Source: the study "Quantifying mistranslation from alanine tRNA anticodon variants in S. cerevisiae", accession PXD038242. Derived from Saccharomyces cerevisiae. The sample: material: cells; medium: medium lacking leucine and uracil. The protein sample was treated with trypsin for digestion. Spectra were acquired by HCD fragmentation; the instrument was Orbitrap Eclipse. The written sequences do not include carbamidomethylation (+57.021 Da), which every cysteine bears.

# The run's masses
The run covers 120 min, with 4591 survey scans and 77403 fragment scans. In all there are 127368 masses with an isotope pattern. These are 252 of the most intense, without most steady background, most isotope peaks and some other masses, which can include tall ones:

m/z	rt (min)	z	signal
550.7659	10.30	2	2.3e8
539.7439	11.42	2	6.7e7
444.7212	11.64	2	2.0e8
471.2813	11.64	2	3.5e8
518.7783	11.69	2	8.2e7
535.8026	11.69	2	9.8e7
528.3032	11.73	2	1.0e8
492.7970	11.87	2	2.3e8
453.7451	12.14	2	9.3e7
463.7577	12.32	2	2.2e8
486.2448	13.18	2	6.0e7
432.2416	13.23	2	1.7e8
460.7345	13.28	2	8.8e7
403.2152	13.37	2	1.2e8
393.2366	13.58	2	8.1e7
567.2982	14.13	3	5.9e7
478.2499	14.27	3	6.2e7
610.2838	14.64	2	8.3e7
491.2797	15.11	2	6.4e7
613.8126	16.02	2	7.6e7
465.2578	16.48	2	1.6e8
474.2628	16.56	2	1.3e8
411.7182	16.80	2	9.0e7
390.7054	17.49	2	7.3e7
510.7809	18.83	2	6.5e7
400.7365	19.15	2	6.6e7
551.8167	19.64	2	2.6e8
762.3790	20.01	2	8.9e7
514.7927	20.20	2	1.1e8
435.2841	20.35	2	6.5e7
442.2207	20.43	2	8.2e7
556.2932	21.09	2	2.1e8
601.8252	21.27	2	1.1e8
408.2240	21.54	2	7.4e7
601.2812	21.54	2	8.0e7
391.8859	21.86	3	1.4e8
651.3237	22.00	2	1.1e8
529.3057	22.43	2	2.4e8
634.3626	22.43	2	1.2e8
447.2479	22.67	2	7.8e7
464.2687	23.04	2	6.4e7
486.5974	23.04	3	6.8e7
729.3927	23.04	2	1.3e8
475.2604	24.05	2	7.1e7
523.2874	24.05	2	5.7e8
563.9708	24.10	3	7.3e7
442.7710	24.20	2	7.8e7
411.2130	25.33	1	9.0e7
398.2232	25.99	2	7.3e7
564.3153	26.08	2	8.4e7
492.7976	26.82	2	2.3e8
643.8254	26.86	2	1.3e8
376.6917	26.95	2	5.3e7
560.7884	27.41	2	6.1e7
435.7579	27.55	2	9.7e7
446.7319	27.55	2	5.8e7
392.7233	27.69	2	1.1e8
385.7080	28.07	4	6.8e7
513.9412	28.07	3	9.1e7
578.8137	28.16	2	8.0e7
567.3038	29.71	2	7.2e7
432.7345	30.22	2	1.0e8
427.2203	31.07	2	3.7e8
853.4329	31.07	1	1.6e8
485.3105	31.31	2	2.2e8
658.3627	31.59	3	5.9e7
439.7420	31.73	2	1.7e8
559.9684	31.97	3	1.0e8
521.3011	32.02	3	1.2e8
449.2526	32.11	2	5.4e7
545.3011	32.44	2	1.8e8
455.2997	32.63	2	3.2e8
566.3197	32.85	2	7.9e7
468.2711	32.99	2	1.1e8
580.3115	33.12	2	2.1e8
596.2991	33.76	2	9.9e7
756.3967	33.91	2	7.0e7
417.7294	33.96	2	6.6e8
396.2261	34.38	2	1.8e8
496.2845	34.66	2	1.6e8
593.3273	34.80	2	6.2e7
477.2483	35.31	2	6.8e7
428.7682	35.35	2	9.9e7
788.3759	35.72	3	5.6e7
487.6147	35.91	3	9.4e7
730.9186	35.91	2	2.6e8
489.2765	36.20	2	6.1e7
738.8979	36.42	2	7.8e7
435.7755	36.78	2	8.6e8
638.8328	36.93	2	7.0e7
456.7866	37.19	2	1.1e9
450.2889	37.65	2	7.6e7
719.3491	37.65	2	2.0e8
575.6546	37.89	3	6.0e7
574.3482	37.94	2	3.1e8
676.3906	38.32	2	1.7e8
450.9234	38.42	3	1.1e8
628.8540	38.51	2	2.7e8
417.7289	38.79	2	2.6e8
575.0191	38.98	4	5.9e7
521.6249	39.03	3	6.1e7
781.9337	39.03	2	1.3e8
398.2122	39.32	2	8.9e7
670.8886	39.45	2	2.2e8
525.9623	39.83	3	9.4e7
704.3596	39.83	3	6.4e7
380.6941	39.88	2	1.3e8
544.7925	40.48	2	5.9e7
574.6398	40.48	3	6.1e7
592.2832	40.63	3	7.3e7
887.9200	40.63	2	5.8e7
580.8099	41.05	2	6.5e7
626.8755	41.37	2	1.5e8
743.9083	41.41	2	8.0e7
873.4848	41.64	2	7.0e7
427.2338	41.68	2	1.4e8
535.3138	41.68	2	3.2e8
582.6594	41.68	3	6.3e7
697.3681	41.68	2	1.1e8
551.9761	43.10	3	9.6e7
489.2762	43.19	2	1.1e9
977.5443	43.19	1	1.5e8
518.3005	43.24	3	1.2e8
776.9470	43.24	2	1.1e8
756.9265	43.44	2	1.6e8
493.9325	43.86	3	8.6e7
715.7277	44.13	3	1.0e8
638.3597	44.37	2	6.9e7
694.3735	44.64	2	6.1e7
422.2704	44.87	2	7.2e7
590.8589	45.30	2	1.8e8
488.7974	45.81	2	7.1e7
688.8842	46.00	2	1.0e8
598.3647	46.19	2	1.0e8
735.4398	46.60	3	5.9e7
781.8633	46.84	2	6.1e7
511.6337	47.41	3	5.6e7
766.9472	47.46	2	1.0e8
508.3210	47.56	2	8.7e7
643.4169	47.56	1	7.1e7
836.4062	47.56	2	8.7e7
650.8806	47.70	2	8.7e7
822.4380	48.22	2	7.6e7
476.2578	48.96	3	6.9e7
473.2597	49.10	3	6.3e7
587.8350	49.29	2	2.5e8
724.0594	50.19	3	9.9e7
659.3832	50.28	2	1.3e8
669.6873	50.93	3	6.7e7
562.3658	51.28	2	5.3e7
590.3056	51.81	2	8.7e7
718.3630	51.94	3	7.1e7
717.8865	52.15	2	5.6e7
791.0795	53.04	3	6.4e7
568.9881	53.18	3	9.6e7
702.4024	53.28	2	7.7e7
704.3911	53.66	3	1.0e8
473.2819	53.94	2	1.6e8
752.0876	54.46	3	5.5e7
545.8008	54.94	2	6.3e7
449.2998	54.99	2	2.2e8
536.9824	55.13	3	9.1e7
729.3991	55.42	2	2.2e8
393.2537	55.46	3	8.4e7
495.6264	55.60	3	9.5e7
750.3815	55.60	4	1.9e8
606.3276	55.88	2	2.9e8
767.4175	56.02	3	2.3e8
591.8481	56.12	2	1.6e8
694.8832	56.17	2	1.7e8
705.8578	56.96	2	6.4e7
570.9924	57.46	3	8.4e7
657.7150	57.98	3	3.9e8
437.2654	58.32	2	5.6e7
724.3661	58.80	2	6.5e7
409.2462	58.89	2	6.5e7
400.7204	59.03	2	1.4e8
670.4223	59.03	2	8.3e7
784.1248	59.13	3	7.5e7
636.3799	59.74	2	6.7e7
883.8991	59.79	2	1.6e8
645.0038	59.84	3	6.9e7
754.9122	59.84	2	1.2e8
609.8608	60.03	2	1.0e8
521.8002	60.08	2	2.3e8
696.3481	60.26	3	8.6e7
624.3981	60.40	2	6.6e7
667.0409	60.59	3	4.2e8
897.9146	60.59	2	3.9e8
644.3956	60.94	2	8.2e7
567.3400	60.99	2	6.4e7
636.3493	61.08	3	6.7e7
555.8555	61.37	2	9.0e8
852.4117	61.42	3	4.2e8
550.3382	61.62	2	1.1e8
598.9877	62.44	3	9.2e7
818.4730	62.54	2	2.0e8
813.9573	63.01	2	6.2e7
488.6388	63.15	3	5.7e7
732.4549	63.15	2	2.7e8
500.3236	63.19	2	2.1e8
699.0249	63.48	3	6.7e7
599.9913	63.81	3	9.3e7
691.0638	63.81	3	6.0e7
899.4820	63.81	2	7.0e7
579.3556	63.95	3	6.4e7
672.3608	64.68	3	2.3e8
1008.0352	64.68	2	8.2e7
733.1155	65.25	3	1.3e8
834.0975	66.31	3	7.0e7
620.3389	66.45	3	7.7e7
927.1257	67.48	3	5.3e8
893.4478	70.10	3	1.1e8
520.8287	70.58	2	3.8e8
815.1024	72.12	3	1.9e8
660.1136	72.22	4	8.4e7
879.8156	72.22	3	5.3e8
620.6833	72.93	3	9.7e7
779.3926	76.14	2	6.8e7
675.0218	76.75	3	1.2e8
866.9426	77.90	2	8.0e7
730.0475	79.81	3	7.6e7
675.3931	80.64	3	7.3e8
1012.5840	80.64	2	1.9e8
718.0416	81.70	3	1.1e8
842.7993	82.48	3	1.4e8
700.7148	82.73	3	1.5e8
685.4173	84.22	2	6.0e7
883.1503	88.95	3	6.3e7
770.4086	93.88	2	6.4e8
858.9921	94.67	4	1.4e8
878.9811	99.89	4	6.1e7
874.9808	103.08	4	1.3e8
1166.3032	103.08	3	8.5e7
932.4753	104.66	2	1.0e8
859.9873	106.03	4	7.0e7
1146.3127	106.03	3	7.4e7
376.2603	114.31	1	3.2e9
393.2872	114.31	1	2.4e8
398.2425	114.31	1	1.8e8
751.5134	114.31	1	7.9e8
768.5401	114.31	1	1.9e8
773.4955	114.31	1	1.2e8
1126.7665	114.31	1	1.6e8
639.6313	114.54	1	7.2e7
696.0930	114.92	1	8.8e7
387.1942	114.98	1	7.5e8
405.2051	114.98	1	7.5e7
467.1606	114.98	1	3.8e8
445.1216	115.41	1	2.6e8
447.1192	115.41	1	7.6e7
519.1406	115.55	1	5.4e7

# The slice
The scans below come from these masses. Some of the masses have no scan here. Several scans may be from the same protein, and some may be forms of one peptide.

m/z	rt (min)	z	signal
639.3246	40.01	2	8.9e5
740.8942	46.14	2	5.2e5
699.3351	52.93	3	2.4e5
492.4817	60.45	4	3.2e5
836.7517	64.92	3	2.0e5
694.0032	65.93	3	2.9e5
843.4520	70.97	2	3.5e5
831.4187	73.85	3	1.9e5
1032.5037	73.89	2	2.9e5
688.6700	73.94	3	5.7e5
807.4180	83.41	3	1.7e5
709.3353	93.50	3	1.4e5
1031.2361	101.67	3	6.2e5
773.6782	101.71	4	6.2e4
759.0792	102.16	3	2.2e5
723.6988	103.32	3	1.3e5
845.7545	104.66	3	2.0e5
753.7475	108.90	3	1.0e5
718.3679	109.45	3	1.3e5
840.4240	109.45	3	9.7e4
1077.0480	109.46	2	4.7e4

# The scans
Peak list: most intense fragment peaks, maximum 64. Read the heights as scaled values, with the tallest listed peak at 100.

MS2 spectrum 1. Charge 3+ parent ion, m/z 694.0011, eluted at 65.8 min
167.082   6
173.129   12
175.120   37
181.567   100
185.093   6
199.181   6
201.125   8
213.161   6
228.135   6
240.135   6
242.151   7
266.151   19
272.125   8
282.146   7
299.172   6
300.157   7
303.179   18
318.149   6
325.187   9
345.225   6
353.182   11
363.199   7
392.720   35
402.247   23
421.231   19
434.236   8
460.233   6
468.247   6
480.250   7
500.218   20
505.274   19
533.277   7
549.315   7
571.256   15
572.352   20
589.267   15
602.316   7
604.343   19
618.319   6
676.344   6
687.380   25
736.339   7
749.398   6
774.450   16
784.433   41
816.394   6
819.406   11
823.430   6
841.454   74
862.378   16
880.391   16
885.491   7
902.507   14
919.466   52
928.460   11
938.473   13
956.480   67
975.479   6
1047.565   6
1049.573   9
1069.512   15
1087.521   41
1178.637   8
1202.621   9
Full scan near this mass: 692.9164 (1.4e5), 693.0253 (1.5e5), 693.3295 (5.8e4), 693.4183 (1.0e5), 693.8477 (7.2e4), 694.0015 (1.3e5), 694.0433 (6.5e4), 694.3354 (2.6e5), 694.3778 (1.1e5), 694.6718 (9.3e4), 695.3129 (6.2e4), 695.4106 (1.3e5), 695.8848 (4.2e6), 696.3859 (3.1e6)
Candidates:
- EAAVM(+15.99)AFGSIMDGPDK(+42.01)VQR [99%]
Protein: Importin subunit beta-1 (KAP95, Q06142)
Peak annotations: 841.454 -> y7; 956.480 -> y8; 784.433 -> y6; 1087.521 -> y9; 175.120 -> y1; 392.720 -> y6++; 687.380 -> y5; 402.247 -> y3; 500.218 -> b5-H2O; 572.352 -> y4; 421.231 -> y7++; 303.179 -> y2; 862.378 -> b9-H2O; 880.391 -> b9; 571.256 -> b6-H2O; 589.267 -> b6; 1069.512 -> y9-H2O; 938.473 -> y8-H2O; 173.129 -> int(SI-CO); 353.182 -> b4-H2O; 272.125 -> b3; 201.125 -> int(SI); 242.151 -> int(AAV); 736.339 -> b7; 318.149 -> int(AVM(+15.99)); 228.135 -> int(VQ); 816.394 -> b9-CH4SO

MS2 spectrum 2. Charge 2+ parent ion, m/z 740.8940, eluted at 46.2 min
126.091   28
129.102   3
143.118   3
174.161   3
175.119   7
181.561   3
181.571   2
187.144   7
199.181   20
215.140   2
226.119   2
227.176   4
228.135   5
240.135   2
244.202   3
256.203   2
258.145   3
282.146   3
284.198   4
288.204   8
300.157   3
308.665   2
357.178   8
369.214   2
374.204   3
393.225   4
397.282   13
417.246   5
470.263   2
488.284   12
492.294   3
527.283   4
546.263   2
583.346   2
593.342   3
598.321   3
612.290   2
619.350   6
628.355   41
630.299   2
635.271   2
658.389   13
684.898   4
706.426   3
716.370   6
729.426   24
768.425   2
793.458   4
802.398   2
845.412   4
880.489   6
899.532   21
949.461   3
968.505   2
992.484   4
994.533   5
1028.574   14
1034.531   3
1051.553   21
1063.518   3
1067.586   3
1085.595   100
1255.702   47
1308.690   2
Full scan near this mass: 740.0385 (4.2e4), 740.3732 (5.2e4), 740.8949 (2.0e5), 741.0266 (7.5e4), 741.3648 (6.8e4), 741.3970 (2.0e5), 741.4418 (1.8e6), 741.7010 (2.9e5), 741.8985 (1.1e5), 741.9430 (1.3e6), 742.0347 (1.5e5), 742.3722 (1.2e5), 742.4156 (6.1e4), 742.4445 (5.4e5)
Candidates:
- ATSK(+42.01)GNSSLTVAFR [90%]
Protein: Vacuolar import and degradation protein 27 (VID27, P40157)
Peak annotations: 126.091 -> K(ac)-NH3 immonium; 1051.553 -> y10; 175.119 -> y1; 880.489 -> y8; 994.533 -> y9; 793.458 -> y7; 393.225 -> y3; 593.342 -> y5; 143.118 -> K(ac) immonium; 1034.531 -> y10-NH3; 706.426 -> y6; 492.294 -> y4; 1308.690 -> y12

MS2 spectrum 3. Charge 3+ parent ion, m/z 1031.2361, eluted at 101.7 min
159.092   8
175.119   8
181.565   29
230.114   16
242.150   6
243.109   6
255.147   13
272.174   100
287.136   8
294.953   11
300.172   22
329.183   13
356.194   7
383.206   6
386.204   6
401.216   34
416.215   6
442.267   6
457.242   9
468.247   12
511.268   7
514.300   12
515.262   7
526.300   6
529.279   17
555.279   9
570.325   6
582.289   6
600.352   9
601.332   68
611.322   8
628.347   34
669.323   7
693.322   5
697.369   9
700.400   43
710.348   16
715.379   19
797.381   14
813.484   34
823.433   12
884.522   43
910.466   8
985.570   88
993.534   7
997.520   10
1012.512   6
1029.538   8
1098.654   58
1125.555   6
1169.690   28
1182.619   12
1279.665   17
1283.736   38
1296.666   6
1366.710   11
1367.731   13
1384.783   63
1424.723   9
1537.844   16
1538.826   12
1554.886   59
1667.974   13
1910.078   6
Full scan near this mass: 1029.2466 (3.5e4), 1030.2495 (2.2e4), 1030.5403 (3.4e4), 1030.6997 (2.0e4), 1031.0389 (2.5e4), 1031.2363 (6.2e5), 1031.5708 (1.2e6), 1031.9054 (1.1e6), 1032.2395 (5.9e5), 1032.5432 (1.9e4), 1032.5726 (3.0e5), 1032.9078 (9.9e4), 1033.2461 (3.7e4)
Candidates:
- WITQVSPEAK(+42.01)NQIK(+42.01)TNALTALVSIEPR [90%]
Protein: Importin subunit beta-1 (KAP95, Q06142)
Peak annotations: 272.174 -> y2; 985.570 -> y9; 601.332 -> y5; 1384.783 -> y13; 1554.886 -> y14; 1098.654 -> y10; 700.400 -> y6; 884.522 -> y8; 1283.736 -> y12; 401.216 -> b3; 628.347 -> b5; 813.484 -> y7; 1169.690 -> y11; 300.172 -> b2; 715.379 -> b6; 529.279 -> b4; 710.348 -> int(PEAK(+42.01)NQ); 230.114 -> int(TQ); 1667.974 -> y15; 329.183 -> int(TQV); 255.147 -> y2-NH3; 468.247 -> int(PEAK(+42.01)); 514.300 -> y4; 1182.619 -> b10; 997.520 -> b17++; 457.242 -> int(K(+42.01)TNA); 1424.723 -> b12; 697.369 -> b6-H2O; 600.352 -> a5; 611.322 -> b5-NH3; 175.119 -> y1; 287.136 -> int(TNA); 159.092 -> W immonium; 511.268 -> b4-H2O; 356.194 -> int(AK(+42.01)N); 1012.512 -> b9; 416.215 -> int(TQVS); 582.289 -> int(PEAK(+42.01)N); 1910.078 -> y17; 243.109 -> int(NQ); 242.150 -> int(AK(+42.01)); 526.300 -> int(K(+42.01)NQI); 383.206 -> b3-H2O; 442.267 -> int(ITQV); 386.204 -> int(K(+42.01)TN); 1296.666 -> b11

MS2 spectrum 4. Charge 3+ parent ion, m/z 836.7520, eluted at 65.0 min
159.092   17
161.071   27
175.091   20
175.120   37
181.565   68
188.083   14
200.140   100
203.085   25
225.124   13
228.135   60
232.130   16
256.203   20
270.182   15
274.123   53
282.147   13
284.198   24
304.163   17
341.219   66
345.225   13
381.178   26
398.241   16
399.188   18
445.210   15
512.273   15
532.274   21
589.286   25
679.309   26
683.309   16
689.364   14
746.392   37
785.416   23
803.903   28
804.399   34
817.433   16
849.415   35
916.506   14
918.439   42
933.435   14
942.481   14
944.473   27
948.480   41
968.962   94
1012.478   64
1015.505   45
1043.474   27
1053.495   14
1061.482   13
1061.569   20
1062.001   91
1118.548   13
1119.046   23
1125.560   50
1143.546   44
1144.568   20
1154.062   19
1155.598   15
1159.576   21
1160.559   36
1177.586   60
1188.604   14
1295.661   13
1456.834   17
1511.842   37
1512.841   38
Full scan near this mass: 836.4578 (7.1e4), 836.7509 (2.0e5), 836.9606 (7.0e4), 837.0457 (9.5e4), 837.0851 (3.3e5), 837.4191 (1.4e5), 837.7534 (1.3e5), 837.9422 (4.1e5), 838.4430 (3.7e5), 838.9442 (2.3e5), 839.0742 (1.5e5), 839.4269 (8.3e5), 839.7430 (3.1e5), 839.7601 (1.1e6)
Candidates:
- NLILTDGENENK(+42.01)LYK(+42.01)M(+15.99)DIER [90%]
Protein: Vacuolar import and degradation protein 27 (VID27, P40157)
Peak annotations: 200.140 -> a2; 341.219 -> b3; 1012.478 -> y7; 228.135 -> b2; 1125.560 -> y8; 948.480 -> y7-CH4SO; 175.120 -> y1; 849.415 -> y6; 679.309 -> y5; 785.416 -> y6-CH4SO; 532.274 -> y4; 1061.569 -> y8-CH4SO; 304.163 -> y2; 398.241 -> int(NK(+42.01)L); 1188.604 -> y19-H2O++; 1295.661 -> y9

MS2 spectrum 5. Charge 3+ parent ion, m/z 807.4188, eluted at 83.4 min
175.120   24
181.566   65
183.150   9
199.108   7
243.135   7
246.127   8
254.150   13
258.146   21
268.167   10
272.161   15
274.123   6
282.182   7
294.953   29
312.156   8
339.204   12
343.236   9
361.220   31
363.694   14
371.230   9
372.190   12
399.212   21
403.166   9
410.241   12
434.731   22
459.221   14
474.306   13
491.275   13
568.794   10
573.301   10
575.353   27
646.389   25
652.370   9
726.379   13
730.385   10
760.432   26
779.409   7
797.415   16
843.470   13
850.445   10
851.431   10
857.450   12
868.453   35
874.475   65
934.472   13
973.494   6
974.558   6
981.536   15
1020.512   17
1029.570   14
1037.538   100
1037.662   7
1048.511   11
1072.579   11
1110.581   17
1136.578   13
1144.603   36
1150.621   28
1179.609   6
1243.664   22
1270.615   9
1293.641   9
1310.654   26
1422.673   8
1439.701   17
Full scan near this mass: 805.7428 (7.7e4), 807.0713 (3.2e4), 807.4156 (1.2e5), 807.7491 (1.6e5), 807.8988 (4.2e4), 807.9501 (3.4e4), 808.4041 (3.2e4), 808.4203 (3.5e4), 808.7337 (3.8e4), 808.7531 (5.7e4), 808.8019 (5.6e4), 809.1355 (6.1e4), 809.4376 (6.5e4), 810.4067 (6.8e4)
Candidates:
- SK(+42.01)NSPK(+42.01)AALECIYNNATLSVR [60%]
- (+42.01)-SKNSPK(+42.01)AALECIYNNATLSVR [10%]
The doubt is over which residue is modified.
Protein: Vacuolar import and degradation protein 27 (VID27, P40157), if the peptide is right
Peak annotations (best match): 1037.538 -> y9; 874.475 -> y8; 868.453 -> b8; 361.220 -> y3; 1150.621 -> y10; 575.353 -> y5; 760.432 -> y7; 1310.654 -> y11; 646.389 -> y6; 175.120 -> y1; 434.731 -> b8++; 399.212 -> b7++; 258.146 -> b2; 1020.512 -> y9-NH3; 1439.701 -> y12; 1110.581 -> b10; 797.415 -> b7; 981.536 -> b9; 363.694 -> b6++; 459.221 -> b4; 491.275 -> b9++; 474.306 -> y4; 726.379 -> b6; 339.204 -> int(PK(+42.01)A); 410.241 -> int(PK(+42.01)AA); 372.190 -> b3; 857.450 -> y8-NH3; 851.431 -> b8-NH3; 850.445 -> b8-H2O; 268.167 -> int(PK(+42.01)); 403.166 -> int(LEC); 1270.615 -> b11; 652.370 -> int(PK(+42.01)AALE); 1293.641 -> y11-NH3; 246.127 -> int(CI-CO); 1422.673 -> y12-NH3; 243.135 -> int(LE); 779.409 -> b7-H2O; 274.123 -> int(CI)

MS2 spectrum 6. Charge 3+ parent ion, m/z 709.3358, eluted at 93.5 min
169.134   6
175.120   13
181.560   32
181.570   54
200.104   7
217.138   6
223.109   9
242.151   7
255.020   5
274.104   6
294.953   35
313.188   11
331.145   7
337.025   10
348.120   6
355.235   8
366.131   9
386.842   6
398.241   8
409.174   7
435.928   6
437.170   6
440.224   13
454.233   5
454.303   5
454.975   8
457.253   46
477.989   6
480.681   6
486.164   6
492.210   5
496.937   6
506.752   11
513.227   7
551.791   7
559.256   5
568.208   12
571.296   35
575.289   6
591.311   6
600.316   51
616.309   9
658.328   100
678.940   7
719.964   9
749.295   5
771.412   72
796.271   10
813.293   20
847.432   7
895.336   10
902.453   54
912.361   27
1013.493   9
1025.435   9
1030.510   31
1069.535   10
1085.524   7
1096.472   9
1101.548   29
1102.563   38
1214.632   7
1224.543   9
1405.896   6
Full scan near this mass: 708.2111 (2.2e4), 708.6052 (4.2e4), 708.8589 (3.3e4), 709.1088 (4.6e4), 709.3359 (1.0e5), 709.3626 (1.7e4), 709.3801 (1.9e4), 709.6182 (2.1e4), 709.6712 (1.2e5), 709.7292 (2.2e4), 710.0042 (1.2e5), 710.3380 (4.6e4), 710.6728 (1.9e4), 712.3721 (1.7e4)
Candidates:
- YSDAMMNVLAQMISNPNAR [99%]
Protein: Importin subunit beta-1 (KAP95, Q06142)
Peak annotations: 658.328 -> y6; 771.412 -> y7; 902.453 -> y8; 457.253 -> y4; 571.296 -> y5; 1030.510 -> y9; 1101.548 -> y10; 912.361 -> b8; 813.293 -> b7; 440.224 -> y4-NH3; 175.120 -> y1; 568.208 -> b5; 506.752 -> y9-H2O++; 313.188 -> int(LAQ); 895.336 -> b8-NH3; 796.271 -> b7-NH3; 1224.543 -> b11; 366.131 -> b3; 1013.493 -> y9-NH3; 223.109 -> a2; 398.241 -> int(NVLA); 409.174 -> a4; 200.104 -> int(AQ); 1214.632 -> y11; 331.145 -> int(AQM); 274.104 -> int(SDA); 437.170 -> b4; 348.120 -> b3-H2O

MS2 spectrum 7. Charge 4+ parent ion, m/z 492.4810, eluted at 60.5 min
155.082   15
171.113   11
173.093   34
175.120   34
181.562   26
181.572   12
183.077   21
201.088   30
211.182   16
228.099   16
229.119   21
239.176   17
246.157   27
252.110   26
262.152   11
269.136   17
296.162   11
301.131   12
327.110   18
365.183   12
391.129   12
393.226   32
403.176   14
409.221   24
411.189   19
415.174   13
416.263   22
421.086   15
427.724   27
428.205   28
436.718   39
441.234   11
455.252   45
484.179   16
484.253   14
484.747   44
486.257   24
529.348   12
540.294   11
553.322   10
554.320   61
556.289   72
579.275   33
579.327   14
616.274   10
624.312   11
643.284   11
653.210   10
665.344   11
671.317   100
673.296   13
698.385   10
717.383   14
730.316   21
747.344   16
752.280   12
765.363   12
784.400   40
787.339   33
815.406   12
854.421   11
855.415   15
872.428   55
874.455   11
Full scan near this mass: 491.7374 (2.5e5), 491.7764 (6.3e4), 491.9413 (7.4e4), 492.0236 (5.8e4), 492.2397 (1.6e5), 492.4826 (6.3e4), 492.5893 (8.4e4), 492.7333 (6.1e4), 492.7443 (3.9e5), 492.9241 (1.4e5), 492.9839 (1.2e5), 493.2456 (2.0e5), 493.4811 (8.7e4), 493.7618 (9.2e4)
Candidates: unknown

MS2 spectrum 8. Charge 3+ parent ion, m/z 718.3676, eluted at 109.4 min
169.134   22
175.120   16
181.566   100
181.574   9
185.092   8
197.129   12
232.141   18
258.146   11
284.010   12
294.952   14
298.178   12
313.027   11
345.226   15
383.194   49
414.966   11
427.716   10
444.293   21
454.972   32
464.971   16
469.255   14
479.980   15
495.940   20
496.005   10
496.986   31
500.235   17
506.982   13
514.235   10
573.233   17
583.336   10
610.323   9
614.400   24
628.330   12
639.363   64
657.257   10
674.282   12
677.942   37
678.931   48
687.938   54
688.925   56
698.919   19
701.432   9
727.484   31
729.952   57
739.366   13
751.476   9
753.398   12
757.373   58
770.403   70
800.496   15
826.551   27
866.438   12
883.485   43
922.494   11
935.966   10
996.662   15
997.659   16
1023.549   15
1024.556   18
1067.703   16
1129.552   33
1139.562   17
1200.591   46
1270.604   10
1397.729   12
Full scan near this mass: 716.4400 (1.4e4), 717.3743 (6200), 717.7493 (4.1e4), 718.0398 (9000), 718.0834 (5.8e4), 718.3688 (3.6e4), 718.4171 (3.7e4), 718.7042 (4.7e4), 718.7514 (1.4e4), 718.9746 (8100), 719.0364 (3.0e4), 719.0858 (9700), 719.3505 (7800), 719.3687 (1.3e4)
Candidates:
- K(+42.01)SPSSVEPVADMLMGLFFR [95%]
Protein: Importin subunit beta-1 (KAP95, Q06142)
Peak annotations: 770.403 -> y6; 639.363 -> y5; 757.373 -> b7; 383.194 -> int(PVAD); 1200.591 -> y10; 883.485 -> y7; 1129.552 -> y9; 1139.562 -> b11; 500.235 -> int(PSSVE); 175.120 -> y1; 469.255 -> y3; 739.366 -> b7-H2O; 628.330 -> b6; 258.146 -> b2; 1270.604 -> b12; 427.716 -> b8++; 514.235 -> int(PVADM); 610.323 -> b6-H2O

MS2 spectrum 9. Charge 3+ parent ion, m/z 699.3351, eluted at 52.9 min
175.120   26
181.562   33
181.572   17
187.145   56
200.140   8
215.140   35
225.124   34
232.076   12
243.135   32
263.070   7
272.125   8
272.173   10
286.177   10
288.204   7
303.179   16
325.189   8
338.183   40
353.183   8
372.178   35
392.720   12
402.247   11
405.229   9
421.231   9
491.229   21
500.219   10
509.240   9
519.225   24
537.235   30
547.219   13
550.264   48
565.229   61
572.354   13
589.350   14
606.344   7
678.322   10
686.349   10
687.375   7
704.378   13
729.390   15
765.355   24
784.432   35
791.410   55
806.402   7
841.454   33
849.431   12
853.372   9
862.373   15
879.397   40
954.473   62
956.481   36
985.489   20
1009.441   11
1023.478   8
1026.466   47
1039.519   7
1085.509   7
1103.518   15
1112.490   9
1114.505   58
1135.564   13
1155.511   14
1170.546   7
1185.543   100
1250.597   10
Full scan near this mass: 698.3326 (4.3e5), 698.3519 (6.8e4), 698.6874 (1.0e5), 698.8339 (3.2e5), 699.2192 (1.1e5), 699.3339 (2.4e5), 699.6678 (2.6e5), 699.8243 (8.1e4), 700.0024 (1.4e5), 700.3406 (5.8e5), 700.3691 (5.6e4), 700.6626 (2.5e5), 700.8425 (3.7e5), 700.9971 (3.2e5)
Against scan 1, the neutral mass is about 16.00 Da heavier. The peaks in common include scan 1's y3, y4, y5, y6, y6++, y7, y7++ and y8. Moved by the same mass: that scan's y9 to 1103.518.
Candidates:
- EAAVM(+15.99)AFGSIM(+15.99)DGPDK(+42.01)VQR [99%]
Protein: Importin subunit beta-1 (KAP95, Q06142)
Peak annotations: 956.481 -> y8; 784.432 -> y6; 841.454 -> y7; 175.120 -> y1; 303.179 -> y2; 1103.518 -> y9; 862.373 -> b9-H2O; 572.354 -> y4; 392.720 -> y6++; 402.247 -> y3; 500.219 -> b5-H2O; 421.231 -> y7++; 272.125 -> b3; 353.183 -> b4-H2O; 1039.519 -> y9-CH4SO; 687.375 -> y5; 1085.509 -> y9-H2O

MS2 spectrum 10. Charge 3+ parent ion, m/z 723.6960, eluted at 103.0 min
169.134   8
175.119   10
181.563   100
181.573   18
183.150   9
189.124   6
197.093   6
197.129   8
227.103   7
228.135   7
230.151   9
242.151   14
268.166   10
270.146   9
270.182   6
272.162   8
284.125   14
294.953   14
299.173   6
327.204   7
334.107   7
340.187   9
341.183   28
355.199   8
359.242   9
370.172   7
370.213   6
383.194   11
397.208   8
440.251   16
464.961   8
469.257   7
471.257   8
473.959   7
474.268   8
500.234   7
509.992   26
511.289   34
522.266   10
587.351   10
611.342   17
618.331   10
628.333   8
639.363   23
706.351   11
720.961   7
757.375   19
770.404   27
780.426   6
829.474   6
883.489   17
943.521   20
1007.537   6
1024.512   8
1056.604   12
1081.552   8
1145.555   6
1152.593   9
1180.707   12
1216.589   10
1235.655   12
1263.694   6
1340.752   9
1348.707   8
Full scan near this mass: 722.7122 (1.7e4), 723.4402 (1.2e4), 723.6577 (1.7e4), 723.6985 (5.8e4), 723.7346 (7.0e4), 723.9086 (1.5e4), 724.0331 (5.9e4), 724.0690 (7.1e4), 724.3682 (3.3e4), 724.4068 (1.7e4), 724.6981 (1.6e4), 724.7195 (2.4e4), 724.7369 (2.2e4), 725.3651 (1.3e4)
Compared with scan 8, this peptide measures about 15.99 Da heavier. Recurring here: scan 8's b6, b7, y1, y3, y5, y6 and y7. Shifted by that mass: that scan's y9 to 1145.555, y10 to 1216.589.
Candidates:
- K(+42.01)SPSSVEPVADM(+15.99)LMGLFFR [98%]
Protein: Importin subunit beta-1 (KAP95, Q06142)
Peak annotations: 770.404 -> y6; 639.363 -> y5; 757.375 -> b7; 883.489 -> y7; 383.194 -> int(PVAD); 1216.589 -> y10; 268.166 -> int(PVA); 175.119 -> y1; 1152.593 -> y10-CH4SO; 230.151 -> a2; 1081.552 -> y9-CH4SO; 628.333 -> b6; 355.199 -> b3; 1348.707 -> y12-CH4SO; 397.208 -> int(EPVA); 334.107 -> int(ADM(+15.99)); 469.257 -> y3; 327.204 -> a3; 500.234 -> int(PSSVE); 1145.555 -> y9

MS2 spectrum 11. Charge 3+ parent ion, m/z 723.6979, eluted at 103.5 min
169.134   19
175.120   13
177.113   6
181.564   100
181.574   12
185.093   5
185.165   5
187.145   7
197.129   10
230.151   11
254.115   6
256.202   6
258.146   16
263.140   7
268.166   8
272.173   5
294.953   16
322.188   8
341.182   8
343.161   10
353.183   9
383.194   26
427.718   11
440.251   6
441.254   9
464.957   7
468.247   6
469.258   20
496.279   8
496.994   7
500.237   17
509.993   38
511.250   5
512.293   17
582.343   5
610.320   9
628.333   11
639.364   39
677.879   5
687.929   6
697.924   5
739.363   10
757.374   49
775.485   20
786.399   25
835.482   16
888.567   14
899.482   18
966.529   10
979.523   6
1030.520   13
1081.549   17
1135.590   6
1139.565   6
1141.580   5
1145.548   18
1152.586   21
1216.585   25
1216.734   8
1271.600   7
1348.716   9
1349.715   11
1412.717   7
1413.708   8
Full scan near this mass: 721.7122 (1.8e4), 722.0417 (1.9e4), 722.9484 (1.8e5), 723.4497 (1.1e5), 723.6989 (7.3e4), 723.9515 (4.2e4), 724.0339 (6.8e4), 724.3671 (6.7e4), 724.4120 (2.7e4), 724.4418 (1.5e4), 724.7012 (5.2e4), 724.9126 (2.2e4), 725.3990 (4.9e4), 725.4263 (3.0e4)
Same precursor as scan 10. A modification may sit on another residue here, which would move the fragments between the two sites. The peaks in common include that scan's b6, b7, y1, y3, y5, y9 and y10.
Candidates:
- K(+42.01)SPSSVEPVADMLM(+15.99)GLFFR [85%]
- (+42.01)-KSPSSVEPVADMLM(+15.99)GLFFR [15%]
The doubt is over which residue is modified.
Protein: Importin subunit beta-1 (KAP95, Q06142)
Peak annotations (best match): 757.374 -> b7; 639.364 -> y5; 383.194 -> int(PVAD); 1216.585 -> y10; 786.399 -> y6; 1152.586 -> y10-CH4SO; 469.258 -> y3; 899.482 -> y7; 1145.548 -> y9; 500.237 -> int(PSSVE); 1081.549 -> y9-CH4SO; 835.482 -> y7-CH4SO; 258.146 -> b2; 1030.520 -> y8; 175.120 -> y1; 628.333 -> b6; 1349.715 -> y12-CH4SO iso1; 230.151 -> a2; 427.718 -> b8++; 966.529 -> y8-CH4SO; 739.363 -> b7-H2O; 610.320 -> b6-H2O; 1348.716 -> y12-CH4SO; 322.188 -> y2; 1413.708 -> y12 iso1; 268.166 -> int(PVA); 1412.717 -> y12; 468.247 -> b9-H2O++; 1139.565 -> b11; 511.250 -> b5-H2O; 582.343 -> y4

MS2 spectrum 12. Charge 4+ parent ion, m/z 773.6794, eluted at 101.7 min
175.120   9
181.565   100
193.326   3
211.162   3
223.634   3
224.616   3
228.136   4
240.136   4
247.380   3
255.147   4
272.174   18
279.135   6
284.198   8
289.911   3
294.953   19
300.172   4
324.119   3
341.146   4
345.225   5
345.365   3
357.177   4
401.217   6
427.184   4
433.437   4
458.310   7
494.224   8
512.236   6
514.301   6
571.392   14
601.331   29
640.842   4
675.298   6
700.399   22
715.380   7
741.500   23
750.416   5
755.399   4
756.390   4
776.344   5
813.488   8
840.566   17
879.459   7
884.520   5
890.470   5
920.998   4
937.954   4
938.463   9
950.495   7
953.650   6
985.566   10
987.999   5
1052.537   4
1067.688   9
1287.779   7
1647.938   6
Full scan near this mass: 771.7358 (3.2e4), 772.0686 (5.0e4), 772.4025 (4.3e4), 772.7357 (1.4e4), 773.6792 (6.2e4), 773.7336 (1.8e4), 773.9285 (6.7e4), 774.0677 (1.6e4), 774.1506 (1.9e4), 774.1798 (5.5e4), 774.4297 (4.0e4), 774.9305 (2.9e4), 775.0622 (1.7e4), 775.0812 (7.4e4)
Candidates:
- WITQVSPEAK(+42.01)NQIK(+42.01)TNALTALVSIEPR [40%]
Protein: Importin subunit beta-1 (KAP95, Q06142), if the peptide is right
Peak annotations: 601.331 -> y5; 700.399 -> y6; 272.174 -> y2; 985.566 -> y9; 175.120 -> y1; 284.198 -> int(ALV); 813.488 -> y7; 715.380 -> b6; 401.217 -> b3; 514.301 -> y4; 884.520 -> y8; 300.172 -> b2; 255.147 -> y2-NH3

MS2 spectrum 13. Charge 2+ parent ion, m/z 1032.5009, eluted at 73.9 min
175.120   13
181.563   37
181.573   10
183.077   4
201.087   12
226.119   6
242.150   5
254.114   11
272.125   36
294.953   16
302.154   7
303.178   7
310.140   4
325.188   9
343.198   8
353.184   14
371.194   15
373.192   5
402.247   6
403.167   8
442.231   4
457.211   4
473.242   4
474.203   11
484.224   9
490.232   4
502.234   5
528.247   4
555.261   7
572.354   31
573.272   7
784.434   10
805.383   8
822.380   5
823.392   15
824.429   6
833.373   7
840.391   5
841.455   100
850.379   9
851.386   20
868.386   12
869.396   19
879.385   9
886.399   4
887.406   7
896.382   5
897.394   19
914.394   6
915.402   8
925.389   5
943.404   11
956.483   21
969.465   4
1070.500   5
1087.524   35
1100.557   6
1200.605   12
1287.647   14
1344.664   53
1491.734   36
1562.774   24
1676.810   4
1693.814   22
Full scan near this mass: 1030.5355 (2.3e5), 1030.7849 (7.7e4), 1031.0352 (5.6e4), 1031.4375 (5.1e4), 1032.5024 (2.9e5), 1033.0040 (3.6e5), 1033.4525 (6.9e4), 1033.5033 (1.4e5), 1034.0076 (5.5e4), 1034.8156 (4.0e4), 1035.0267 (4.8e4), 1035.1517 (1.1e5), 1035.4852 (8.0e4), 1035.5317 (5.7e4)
Compared with scan 1, this peptide measures about 15.99 Da lighter. The peaks in common include that scan's y1, y2, y3, y4, y6, y7, y8 and y9. Shifted by that mass: that scan's b6 to 573.272.
Candidates:
- EAAVMAFGSIMDGPDK(+42.01)VQR [99%]
Protein: Importin subunit beta-1 (KAP95, Q06142)
Peak annotations: 841.455 -> y7; 1344.664 -> y12; 272.125 -> b3; 1491.734 -> y13; 1087.524 -> y9; 572.354 -> y4; 1562.774 -> y14; 1693.814 -> y15; 956.483 -> y8; 371.194 -> b4; 1287.647 -> y11; 353.184 -> b4-H2O; 175.120 -> y1; 1200.605 -> y10; 201.087 -> b2; 254.114 -> b3-H2O; 784.434 -> y6; 484.224 -> b5-H2O; 343.198 -> a4; 303.178 -> y2; 573.272 -> b6; 555.261 -> b6-H2O; 302.154 -> int(AVM); 402.247 -> y3; 824.429 -> y7-NH3; 1070.500 -> y9-NH3; 502.234 -> b5; 373.192 -> int(AAVM); 242.150 -> int(AAV); 183.077 -> b2-H2O

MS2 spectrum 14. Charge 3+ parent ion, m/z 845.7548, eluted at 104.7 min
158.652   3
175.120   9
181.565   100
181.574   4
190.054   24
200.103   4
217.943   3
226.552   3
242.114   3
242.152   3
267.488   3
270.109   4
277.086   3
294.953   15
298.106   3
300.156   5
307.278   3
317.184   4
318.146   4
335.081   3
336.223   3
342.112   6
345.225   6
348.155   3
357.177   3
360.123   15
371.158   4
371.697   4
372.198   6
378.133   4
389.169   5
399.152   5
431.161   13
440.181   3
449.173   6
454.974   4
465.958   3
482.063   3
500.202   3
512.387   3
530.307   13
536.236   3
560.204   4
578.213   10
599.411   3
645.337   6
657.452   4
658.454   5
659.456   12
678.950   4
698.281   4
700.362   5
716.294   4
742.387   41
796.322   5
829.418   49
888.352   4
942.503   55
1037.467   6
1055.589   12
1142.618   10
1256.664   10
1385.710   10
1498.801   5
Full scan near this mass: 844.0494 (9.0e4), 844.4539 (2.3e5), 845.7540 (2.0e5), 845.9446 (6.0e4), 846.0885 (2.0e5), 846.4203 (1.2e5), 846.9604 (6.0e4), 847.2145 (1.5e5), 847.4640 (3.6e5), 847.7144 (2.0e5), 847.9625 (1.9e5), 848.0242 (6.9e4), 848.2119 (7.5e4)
Candidates:
- (+42.01)-M(+15.99)STAEFAQLLENSILSPDQNIR [99%]
Protein: Importin subunit beta-1 (KAP95, Q06142)
Peak annotations: 942.503 -> y8; 829.418 -> y7; 742.387 -> y6; 190.054 -> b1; 360.123 -> b3-H2O; 431.161 -> b4-H2O; 530.307 -> y4; 1055.589 -> y9; 578.213 -> b5; 1385.710 -> y12; 1256.664 -> y11; 1142.618 -> y10; 175.120 -> y1; 1037.467 -> b9; 645.337 -> y5; 449.173 -> b4; 796.322 -> b7; 389.169 -> int(STAE); 1498.801 -> y13; 378.133 -> b3; 371.697 -> y6++; 200.103 -> int(AQ); 560.204 -> b5-H2O; 348.155 -> int(AEF); 242.152 -> int(QL); 357.177 -> int(LEN); 277.086 -> b2

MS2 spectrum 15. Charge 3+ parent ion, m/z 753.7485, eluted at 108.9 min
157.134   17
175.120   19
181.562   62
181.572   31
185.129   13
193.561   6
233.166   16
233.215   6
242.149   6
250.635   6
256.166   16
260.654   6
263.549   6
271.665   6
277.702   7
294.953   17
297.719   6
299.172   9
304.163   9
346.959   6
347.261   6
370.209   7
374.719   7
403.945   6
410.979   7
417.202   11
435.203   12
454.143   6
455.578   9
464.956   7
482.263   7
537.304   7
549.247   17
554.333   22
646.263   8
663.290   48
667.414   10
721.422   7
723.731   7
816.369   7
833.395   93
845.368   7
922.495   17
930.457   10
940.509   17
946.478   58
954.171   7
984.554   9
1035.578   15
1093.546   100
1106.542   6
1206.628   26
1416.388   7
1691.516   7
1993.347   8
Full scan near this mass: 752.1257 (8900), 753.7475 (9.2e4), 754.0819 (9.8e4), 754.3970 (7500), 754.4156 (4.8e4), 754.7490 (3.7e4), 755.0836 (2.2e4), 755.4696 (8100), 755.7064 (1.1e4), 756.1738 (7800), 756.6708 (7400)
Candidates:
- LAALNALADSLIFIK(+42.01)NNMER [99%]
Protein: Importin subunit beta-1 (KAP95, Q06142)
Peak annotations: 1093.546 -> y8; 833.395 -> y6; 946.478 -> y7; 663.290 -> y5; 1206.628 -> y9; 554.333 -> b6; 175.120 -> y1; 157.134 -> a2; 922.495 -> b10-H2O; 940.509 -> b10; 549.247 -> y4; 256.166 -> b3; 1035.578 -> b11-H2O; 185.129 -> b2; 435.203 -> y3; 417.202 -> y6++; 667.414 -> b7; 304.163 -> y2; 299.172 -> int(ALN); 646.263 -> y5-NH3; 816.369 -> y6-NH3; 721.422 -> b8-NH3; 370.209 -> int(AALN); 537.304 -> b6-NH3

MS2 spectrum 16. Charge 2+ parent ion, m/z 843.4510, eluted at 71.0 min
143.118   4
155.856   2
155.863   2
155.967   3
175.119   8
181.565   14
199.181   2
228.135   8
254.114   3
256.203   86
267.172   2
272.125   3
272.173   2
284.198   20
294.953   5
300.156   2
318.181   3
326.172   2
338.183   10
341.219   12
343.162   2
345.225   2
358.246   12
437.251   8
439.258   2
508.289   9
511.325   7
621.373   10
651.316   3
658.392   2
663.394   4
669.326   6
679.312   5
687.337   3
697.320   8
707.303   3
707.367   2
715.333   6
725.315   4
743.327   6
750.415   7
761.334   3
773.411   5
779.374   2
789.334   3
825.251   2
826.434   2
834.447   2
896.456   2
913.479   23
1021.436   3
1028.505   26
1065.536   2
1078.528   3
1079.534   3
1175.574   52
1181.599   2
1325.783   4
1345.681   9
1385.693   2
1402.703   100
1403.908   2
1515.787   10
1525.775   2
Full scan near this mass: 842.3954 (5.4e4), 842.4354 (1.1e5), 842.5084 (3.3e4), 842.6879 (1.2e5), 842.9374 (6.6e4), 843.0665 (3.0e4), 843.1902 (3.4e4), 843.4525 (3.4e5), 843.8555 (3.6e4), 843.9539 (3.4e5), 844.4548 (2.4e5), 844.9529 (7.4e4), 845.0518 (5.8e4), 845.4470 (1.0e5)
Candidates:
- K(+42.01)IGK(+42.01)FDYELAVYR [90%]
Protein: Vacuolar import and degradation protein 27 (VID27, P40157)
Peak annotations: 1402.703 -> y11; 256.203 -> a2; 1175.574 -> y9; 1028.505 -> y8; 913.479 -> y7; 284.198 -> b2; 341.219 -> b3; 1515.787 -> y12; 338.183 -> y2; 621.373 -> y5; 508.289 -> y4; 1345.681 -> y10; 175.119 -> y1; 437.251 -> y3; 228.135 -> int(GK(+42.01)); 750.415 -> y6; 511.325 -> b4; 143.118 -> a1; 318.181 -> int(K(+42.01)F); 658.392 -> b5; 267.172 -> b2-NH3; 1065.536 -> b8; 896.456 -> y7-NH3; 834.447 -> precursor-H2O++

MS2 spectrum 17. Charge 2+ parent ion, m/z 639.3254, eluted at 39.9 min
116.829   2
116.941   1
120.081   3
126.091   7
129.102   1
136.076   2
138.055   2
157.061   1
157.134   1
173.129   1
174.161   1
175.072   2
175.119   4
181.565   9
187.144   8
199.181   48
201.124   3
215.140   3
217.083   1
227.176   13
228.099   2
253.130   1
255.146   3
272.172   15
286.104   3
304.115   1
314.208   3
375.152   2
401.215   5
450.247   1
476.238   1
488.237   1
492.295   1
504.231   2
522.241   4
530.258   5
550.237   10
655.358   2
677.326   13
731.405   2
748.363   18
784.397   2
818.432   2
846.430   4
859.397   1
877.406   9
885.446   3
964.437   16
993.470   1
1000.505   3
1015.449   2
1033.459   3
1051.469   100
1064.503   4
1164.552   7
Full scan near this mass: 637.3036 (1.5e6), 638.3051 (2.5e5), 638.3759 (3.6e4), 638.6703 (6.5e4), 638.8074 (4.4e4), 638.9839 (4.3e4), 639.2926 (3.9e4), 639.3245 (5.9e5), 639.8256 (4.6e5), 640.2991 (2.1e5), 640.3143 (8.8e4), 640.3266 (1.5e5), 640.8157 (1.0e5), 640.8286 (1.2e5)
Candidates:
- IISSEAFEEPR [99%]
Protein: Vacuolar import and degradation protein 27 (VID27, P40157)
Peak annotations: 1051.469 -> y9; 199.181 -> a2; 748.363 -> y6; 964.437 -> y8; 272.172 -> y2; 227.176 -> b2; 677.326 -> y5; 877.406 -> y7; 1164.552 -> y10; 530.258 -> y4; 401.215 -> y3; 175.119 -> y1; 1033.459 -> y9-H2O; 314.208 -> b3; 286.104 -> int(SSE-H2O); 120.081 -> F immonium; 255.146 -> y2-NH3; 201.124 -> int(IS); 375.152 -> int(SSEA); 175.072 -> int(SS); 304.115 -> int(SSE); 157.061 -> int(SS-H2O); 217.083 -> int(SE); 173.129 -> int(IS-CO); 859.397 -> y7-H2O

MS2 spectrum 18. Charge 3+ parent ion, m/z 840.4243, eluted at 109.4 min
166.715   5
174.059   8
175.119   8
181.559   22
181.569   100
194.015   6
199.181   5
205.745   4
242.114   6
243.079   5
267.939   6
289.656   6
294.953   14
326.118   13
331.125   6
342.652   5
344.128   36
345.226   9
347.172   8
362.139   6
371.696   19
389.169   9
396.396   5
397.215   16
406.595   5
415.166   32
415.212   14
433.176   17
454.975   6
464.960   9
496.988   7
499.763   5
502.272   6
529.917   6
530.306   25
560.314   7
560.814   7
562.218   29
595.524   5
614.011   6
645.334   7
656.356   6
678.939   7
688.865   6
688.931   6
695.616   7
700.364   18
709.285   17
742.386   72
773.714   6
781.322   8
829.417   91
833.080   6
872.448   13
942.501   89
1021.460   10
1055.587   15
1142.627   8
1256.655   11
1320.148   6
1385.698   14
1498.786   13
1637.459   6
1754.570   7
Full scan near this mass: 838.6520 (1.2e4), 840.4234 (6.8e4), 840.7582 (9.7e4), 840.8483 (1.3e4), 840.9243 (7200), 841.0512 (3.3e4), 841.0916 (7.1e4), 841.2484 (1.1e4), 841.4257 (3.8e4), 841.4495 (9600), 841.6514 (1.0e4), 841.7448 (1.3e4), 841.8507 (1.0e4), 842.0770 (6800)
Compared with scan 14, the neutral mass is about 15.99 Da lighter. Shared peaks include that scan's y6++, y7, y8, y9, y10, y11, y12 and y13. Shifted by that mass: that scan's b1 to 174.059, b3 to 362.139, b4 to 433.176, b5 to 562.218, b9 to 1021.460.
Candidates:
- (+42.01)-MSTAEFAQLLENSILSPDQNIR [99%]
Protein: Importin subunit beta-1 (KAP95, Q06142)
Peak annotations: 829.417 -> y7; 942.501 -> y8; 742.386 -> y6; 344.128 -> b3-H2O; 415.166 -> b4-H2O; 562.218 -> b5; 530.306 -> y4; 371.696 -> y6++; 433.176 -> b4; 709.285 -> b6; 1055.587 -> y9; 1385.698 -> y12; 415.212 -> y7++; 1498.786 -> y13; 1256.655 -> y11; 1021.460 -> b9; 389.169 -> int(STAE); 174.059 -> b1; 347.172 -> int(FAQ); 1142.627 -> y10; 175.119 -> y1; 645.334 -> y5; 331.125 -> int(ENS); 362.139 -> b3; 243.079 -> b2-H2O

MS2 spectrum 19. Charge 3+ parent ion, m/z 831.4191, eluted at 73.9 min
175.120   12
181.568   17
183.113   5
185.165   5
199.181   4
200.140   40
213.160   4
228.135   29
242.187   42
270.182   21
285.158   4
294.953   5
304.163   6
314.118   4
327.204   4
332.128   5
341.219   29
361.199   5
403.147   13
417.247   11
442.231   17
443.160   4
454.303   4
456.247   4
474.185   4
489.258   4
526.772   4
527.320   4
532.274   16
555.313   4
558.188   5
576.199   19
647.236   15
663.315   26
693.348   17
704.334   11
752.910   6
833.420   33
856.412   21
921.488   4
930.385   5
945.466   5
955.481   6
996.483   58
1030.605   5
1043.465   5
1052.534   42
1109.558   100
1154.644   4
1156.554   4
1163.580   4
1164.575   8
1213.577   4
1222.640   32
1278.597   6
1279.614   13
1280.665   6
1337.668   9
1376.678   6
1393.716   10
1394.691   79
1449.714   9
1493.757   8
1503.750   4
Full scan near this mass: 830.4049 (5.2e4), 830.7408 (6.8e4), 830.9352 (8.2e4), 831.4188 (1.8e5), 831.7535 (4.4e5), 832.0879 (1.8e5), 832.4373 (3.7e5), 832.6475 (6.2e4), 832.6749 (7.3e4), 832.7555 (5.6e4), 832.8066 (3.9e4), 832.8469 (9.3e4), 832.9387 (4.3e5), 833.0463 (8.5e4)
Relative to scan 4, the neutral mass is about 16.00 Da lighter. Recurring here: that scan's b2, b3, y1, y2 and y4. Moved by the same mass: scan 4's y5 to 663.315, y6 to 833.420, y7 to 996.483.
Candidates:
- NLILTDGENENK(+42.01)LYK(+42.01)MDIER [90%]
Protein: Vacuolar import and degradation protein 27 (VID27, P40157)
Peak annotations: 996.483 -> y7; 200.140 -> a2; 833.420 -> y6; 341.219 -> b3; 228.135 -> b2; 663.315 -> y5; 532.274 -> y4; 403.147 -> int(TDGE); 175.120 -> y1; 417.247 -> y3; 1393.716 -> y10; 304.163 -> y2; 454.303 -> b4; 1213.577 -> b11; 285.158 -> int(NK(+42.01))

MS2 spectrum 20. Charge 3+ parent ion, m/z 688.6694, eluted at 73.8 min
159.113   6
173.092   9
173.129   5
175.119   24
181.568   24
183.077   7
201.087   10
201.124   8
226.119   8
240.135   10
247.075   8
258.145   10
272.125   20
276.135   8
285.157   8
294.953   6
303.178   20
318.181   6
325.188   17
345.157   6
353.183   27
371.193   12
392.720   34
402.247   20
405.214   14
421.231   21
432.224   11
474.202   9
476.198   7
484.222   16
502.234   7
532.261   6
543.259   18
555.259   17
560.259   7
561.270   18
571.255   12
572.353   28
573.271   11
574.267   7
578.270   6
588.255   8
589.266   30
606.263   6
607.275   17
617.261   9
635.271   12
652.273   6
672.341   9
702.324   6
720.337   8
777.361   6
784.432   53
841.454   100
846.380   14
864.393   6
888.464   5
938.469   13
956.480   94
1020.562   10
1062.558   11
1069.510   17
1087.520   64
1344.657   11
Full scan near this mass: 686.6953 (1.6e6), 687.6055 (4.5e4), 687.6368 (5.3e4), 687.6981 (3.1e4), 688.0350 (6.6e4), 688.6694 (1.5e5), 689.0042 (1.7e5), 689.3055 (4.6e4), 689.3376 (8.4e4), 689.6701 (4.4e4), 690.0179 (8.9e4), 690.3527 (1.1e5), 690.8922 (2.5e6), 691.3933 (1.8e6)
Same neutral mass as scan 13, at another charge and at about the same time. Recurring here: that scan's y2, y3, y4, y6, y7, y8, y9 and y12.
Candidates:
- EAAVMAFGSIMDGPDK(+42.01)VQR [99%]
Protein: Importin subunit beta-1 (KAP95, Q06142)
Peak annotations: 841.454 -> y7; 956.480 -> y8; 1087.520 -> y9; 784.432 -> y6; 392.720 -> y6++; 572.353 -> y4; 353.183 -> b4-H2O; 175.119 -> y1; 421.231 -> y7++; 303.178 -> y2; 272.125 -> b3; 402.247 -> y3; 555.259 -> b6-H2O; 1069.510 -> y9-H2O; 484.222 -> b5-H2O; 846.380 -> b9-H2O; 405.214 -> int(FGSI); 938.469 -> y8-H2O; 371.193 -> b4; 573.271 -> b6; 1344.657 -> y12; 201.087 -> b2; 240.135 -> int(GSI-H2O); 258.145 -> int(GSI); 173.092 -> a2; 720.337 -> b7; 201.124 -> int(SI); 276.135 -> int(AFG); 247.075 -> int(MD); 502.234 -> b5; 183.077 -> b2-H2O; 864.393 -> b9; 702.324 -> b7-H2O; 777.361 -> b8; 173.129 -> int(SI-CO)

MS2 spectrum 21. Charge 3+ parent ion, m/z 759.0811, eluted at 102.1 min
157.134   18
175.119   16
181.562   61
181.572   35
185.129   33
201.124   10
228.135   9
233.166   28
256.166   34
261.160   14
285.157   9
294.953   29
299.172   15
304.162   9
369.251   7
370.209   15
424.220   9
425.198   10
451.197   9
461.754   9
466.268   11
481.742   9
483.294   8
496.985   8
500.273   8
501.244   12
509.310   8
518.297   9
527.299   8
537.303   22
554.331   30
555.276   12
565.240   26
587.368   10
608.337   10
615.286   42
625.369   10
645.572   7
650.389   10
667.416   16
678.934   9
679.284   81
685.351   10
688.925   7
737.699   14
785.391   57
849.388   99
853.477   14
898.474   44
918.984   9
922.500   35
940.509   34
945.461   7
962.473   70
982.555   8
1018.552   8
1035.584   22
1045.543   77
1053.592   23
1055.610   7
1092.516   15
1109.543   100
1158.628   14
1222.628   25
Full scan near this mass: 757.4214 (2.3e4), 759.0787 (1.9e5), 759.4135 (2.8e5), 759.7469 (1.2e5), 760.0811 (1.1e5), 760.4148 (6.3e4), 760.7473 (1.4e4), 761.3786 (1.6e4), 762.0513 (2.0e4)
Against scan 15, the neutral mass is about 16.00 Da heavier. Recurring here: scan 15's b2, b3, b6, b7, b10, y1 and y2. Shifted by that mass, divided by the ion's charge: scan 15's y3 to 451.197, y4 to 565.240, y5 to 679.284, y6 to 849.388, y6++ to 425.198.
Candidates:
- LAALNALADSLIFIK(+42.01)NNM(+15.99)ER [99%]
Protein: Importin subunit beta-1 (KAP95, Q06142)
Peak annotations: 1109.543 -> y8; 849.388 -> y6; 679.284 -> y5; 1045.543 -> y8-CH4SO; 962.473 -> y7; 785.391 -> y6-CH4SO; 898.474 -> y7-CH4SO; 615.286 -> y5-CH4SO; 922.500 -> b10-H2O; 256.166 -> b3; 940.509 -> b10; 185.129 -> b2; 554.331 -> b6; 233.166 -> int(IF-CO); 565.240 -> y4; 1222.628 -> y9; 1053.592 -> b11; 537.303 -> b6-NH3; 1035.584 -> b11-H2O; 157.134 -> a2; 175.119 -> y1; 667.416 -> b7; 299.172 -> int(ALN); 370.209 -> int(AALN); 1092.516 -> y8-NH3; 1158.628 -> y9-CH4SO; 853.477 -> b9; 261.160 -> int(IF); 555.276 -> y8++; 501.244 -> y4-CH4SO; 466.268 -> b5-NH3; 201.124 -> int(SL); 425.198 -> y6++; 650.389 -> b7-NH3; 481.742 -> y7++; 304.162 -> y2; 451.197 -> y3; 228.135 -> int(LN); 285.157 -> int(K(+42.01)N); 483.294 -> b5; 369.251 -> b4

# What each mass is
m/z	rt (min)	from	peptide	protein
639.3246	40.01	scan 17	IISSEAFEEPR	VID27
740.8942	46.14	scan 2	ATSK(+42.01)GNSSLTVAFR	VID27
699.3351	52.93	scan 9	EAAVM(+15.99)AFGSIM(+15.99)DGPDK(+42.01)VQR	KAP95
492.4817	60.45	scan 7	unassigned	-
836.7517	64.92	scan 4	NLILTDGENENK(+42.01)LYK(+42.01)M(+15.99)DIER	VID27
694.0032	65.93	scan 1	EAAVM(+15.99)AFGSIMDGPDK(+42.01)VQR	KAP95
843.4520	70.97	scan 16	K(+42.01)IGK(+42.01)FDYELAVYR	VID27
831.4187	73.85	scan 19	NLILTDGENENK(+42.01)LYK(+42.01)MDIER	VID27
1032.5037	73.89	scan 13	EAAVMAFGSIMDGPDK(+42.01)VQR	KAP95
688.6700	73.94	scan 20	EAAVMAFGSIMDGPDK(+42.01)VQR	KAP95
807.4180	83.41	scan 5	SK(+42.01)NSPK(+42.01)AALECIYNNATLSVR (uncertain)	VID27, if the peptide is right
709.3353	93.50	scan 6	YSDAMMNVLAQMISNPNAR	KAP95
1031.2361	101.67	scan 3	WITQVSPEAK(+42.01)NQIK(+42.01)TNALTALVSIEPR	KAP95
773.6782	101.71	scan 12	WITQVSPEAK(+42.01)NQIK(+42.01)TNALTALVSIEPR (only a guess)	KAP95, if the peptide is right
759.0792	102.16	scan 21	LAALNALADSLIFIK(+42.01)NNM(+15.99)ER	KAP95
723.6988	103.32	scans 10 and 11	K(+42.01)SPSSVEPVADM(+15.99)LMGLFFR	KAP95
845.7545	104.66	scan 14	(+42.01)-M(+15.99)STAEFAQLLENSILSPDQNIR	KAP95
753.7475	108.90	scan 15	LAALNALADSLIFIK(+42.01)NNMER	KAP95
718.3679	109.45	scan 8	K(+42.01)SPSSVEPVADMLMGLFFR	KAP95
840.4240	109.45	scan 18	(+42.01)-MSTAEFAQLLENSILSPDQNIR	KAP95
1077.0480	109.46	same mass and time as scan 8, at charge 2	K(+42.01)SPSSVEPVADMLMGLFFR	KAP95

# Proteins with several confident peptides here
- Scans 1, 3, 6, 8, 9, 10, 11, 13, 14, 15, 18, 20 and 21: 6 peptides of Importin subunit beta-1 (KAP95, Q06142). These scans cover residues 1-22, 84-110, 199-218, 387-405, 586-604 and 677-695 of its 861 residues. Scan 12 may belong here too.
- Scans 2, 4, 16, 17 and 19: 4 peptides of Vacuolar import and degradation protein 27 (VID27, P40157). These scans cover residues 50-62, 403-413, 415-428 and 482-501 of its 782 residues. Scan 5 may belong here too.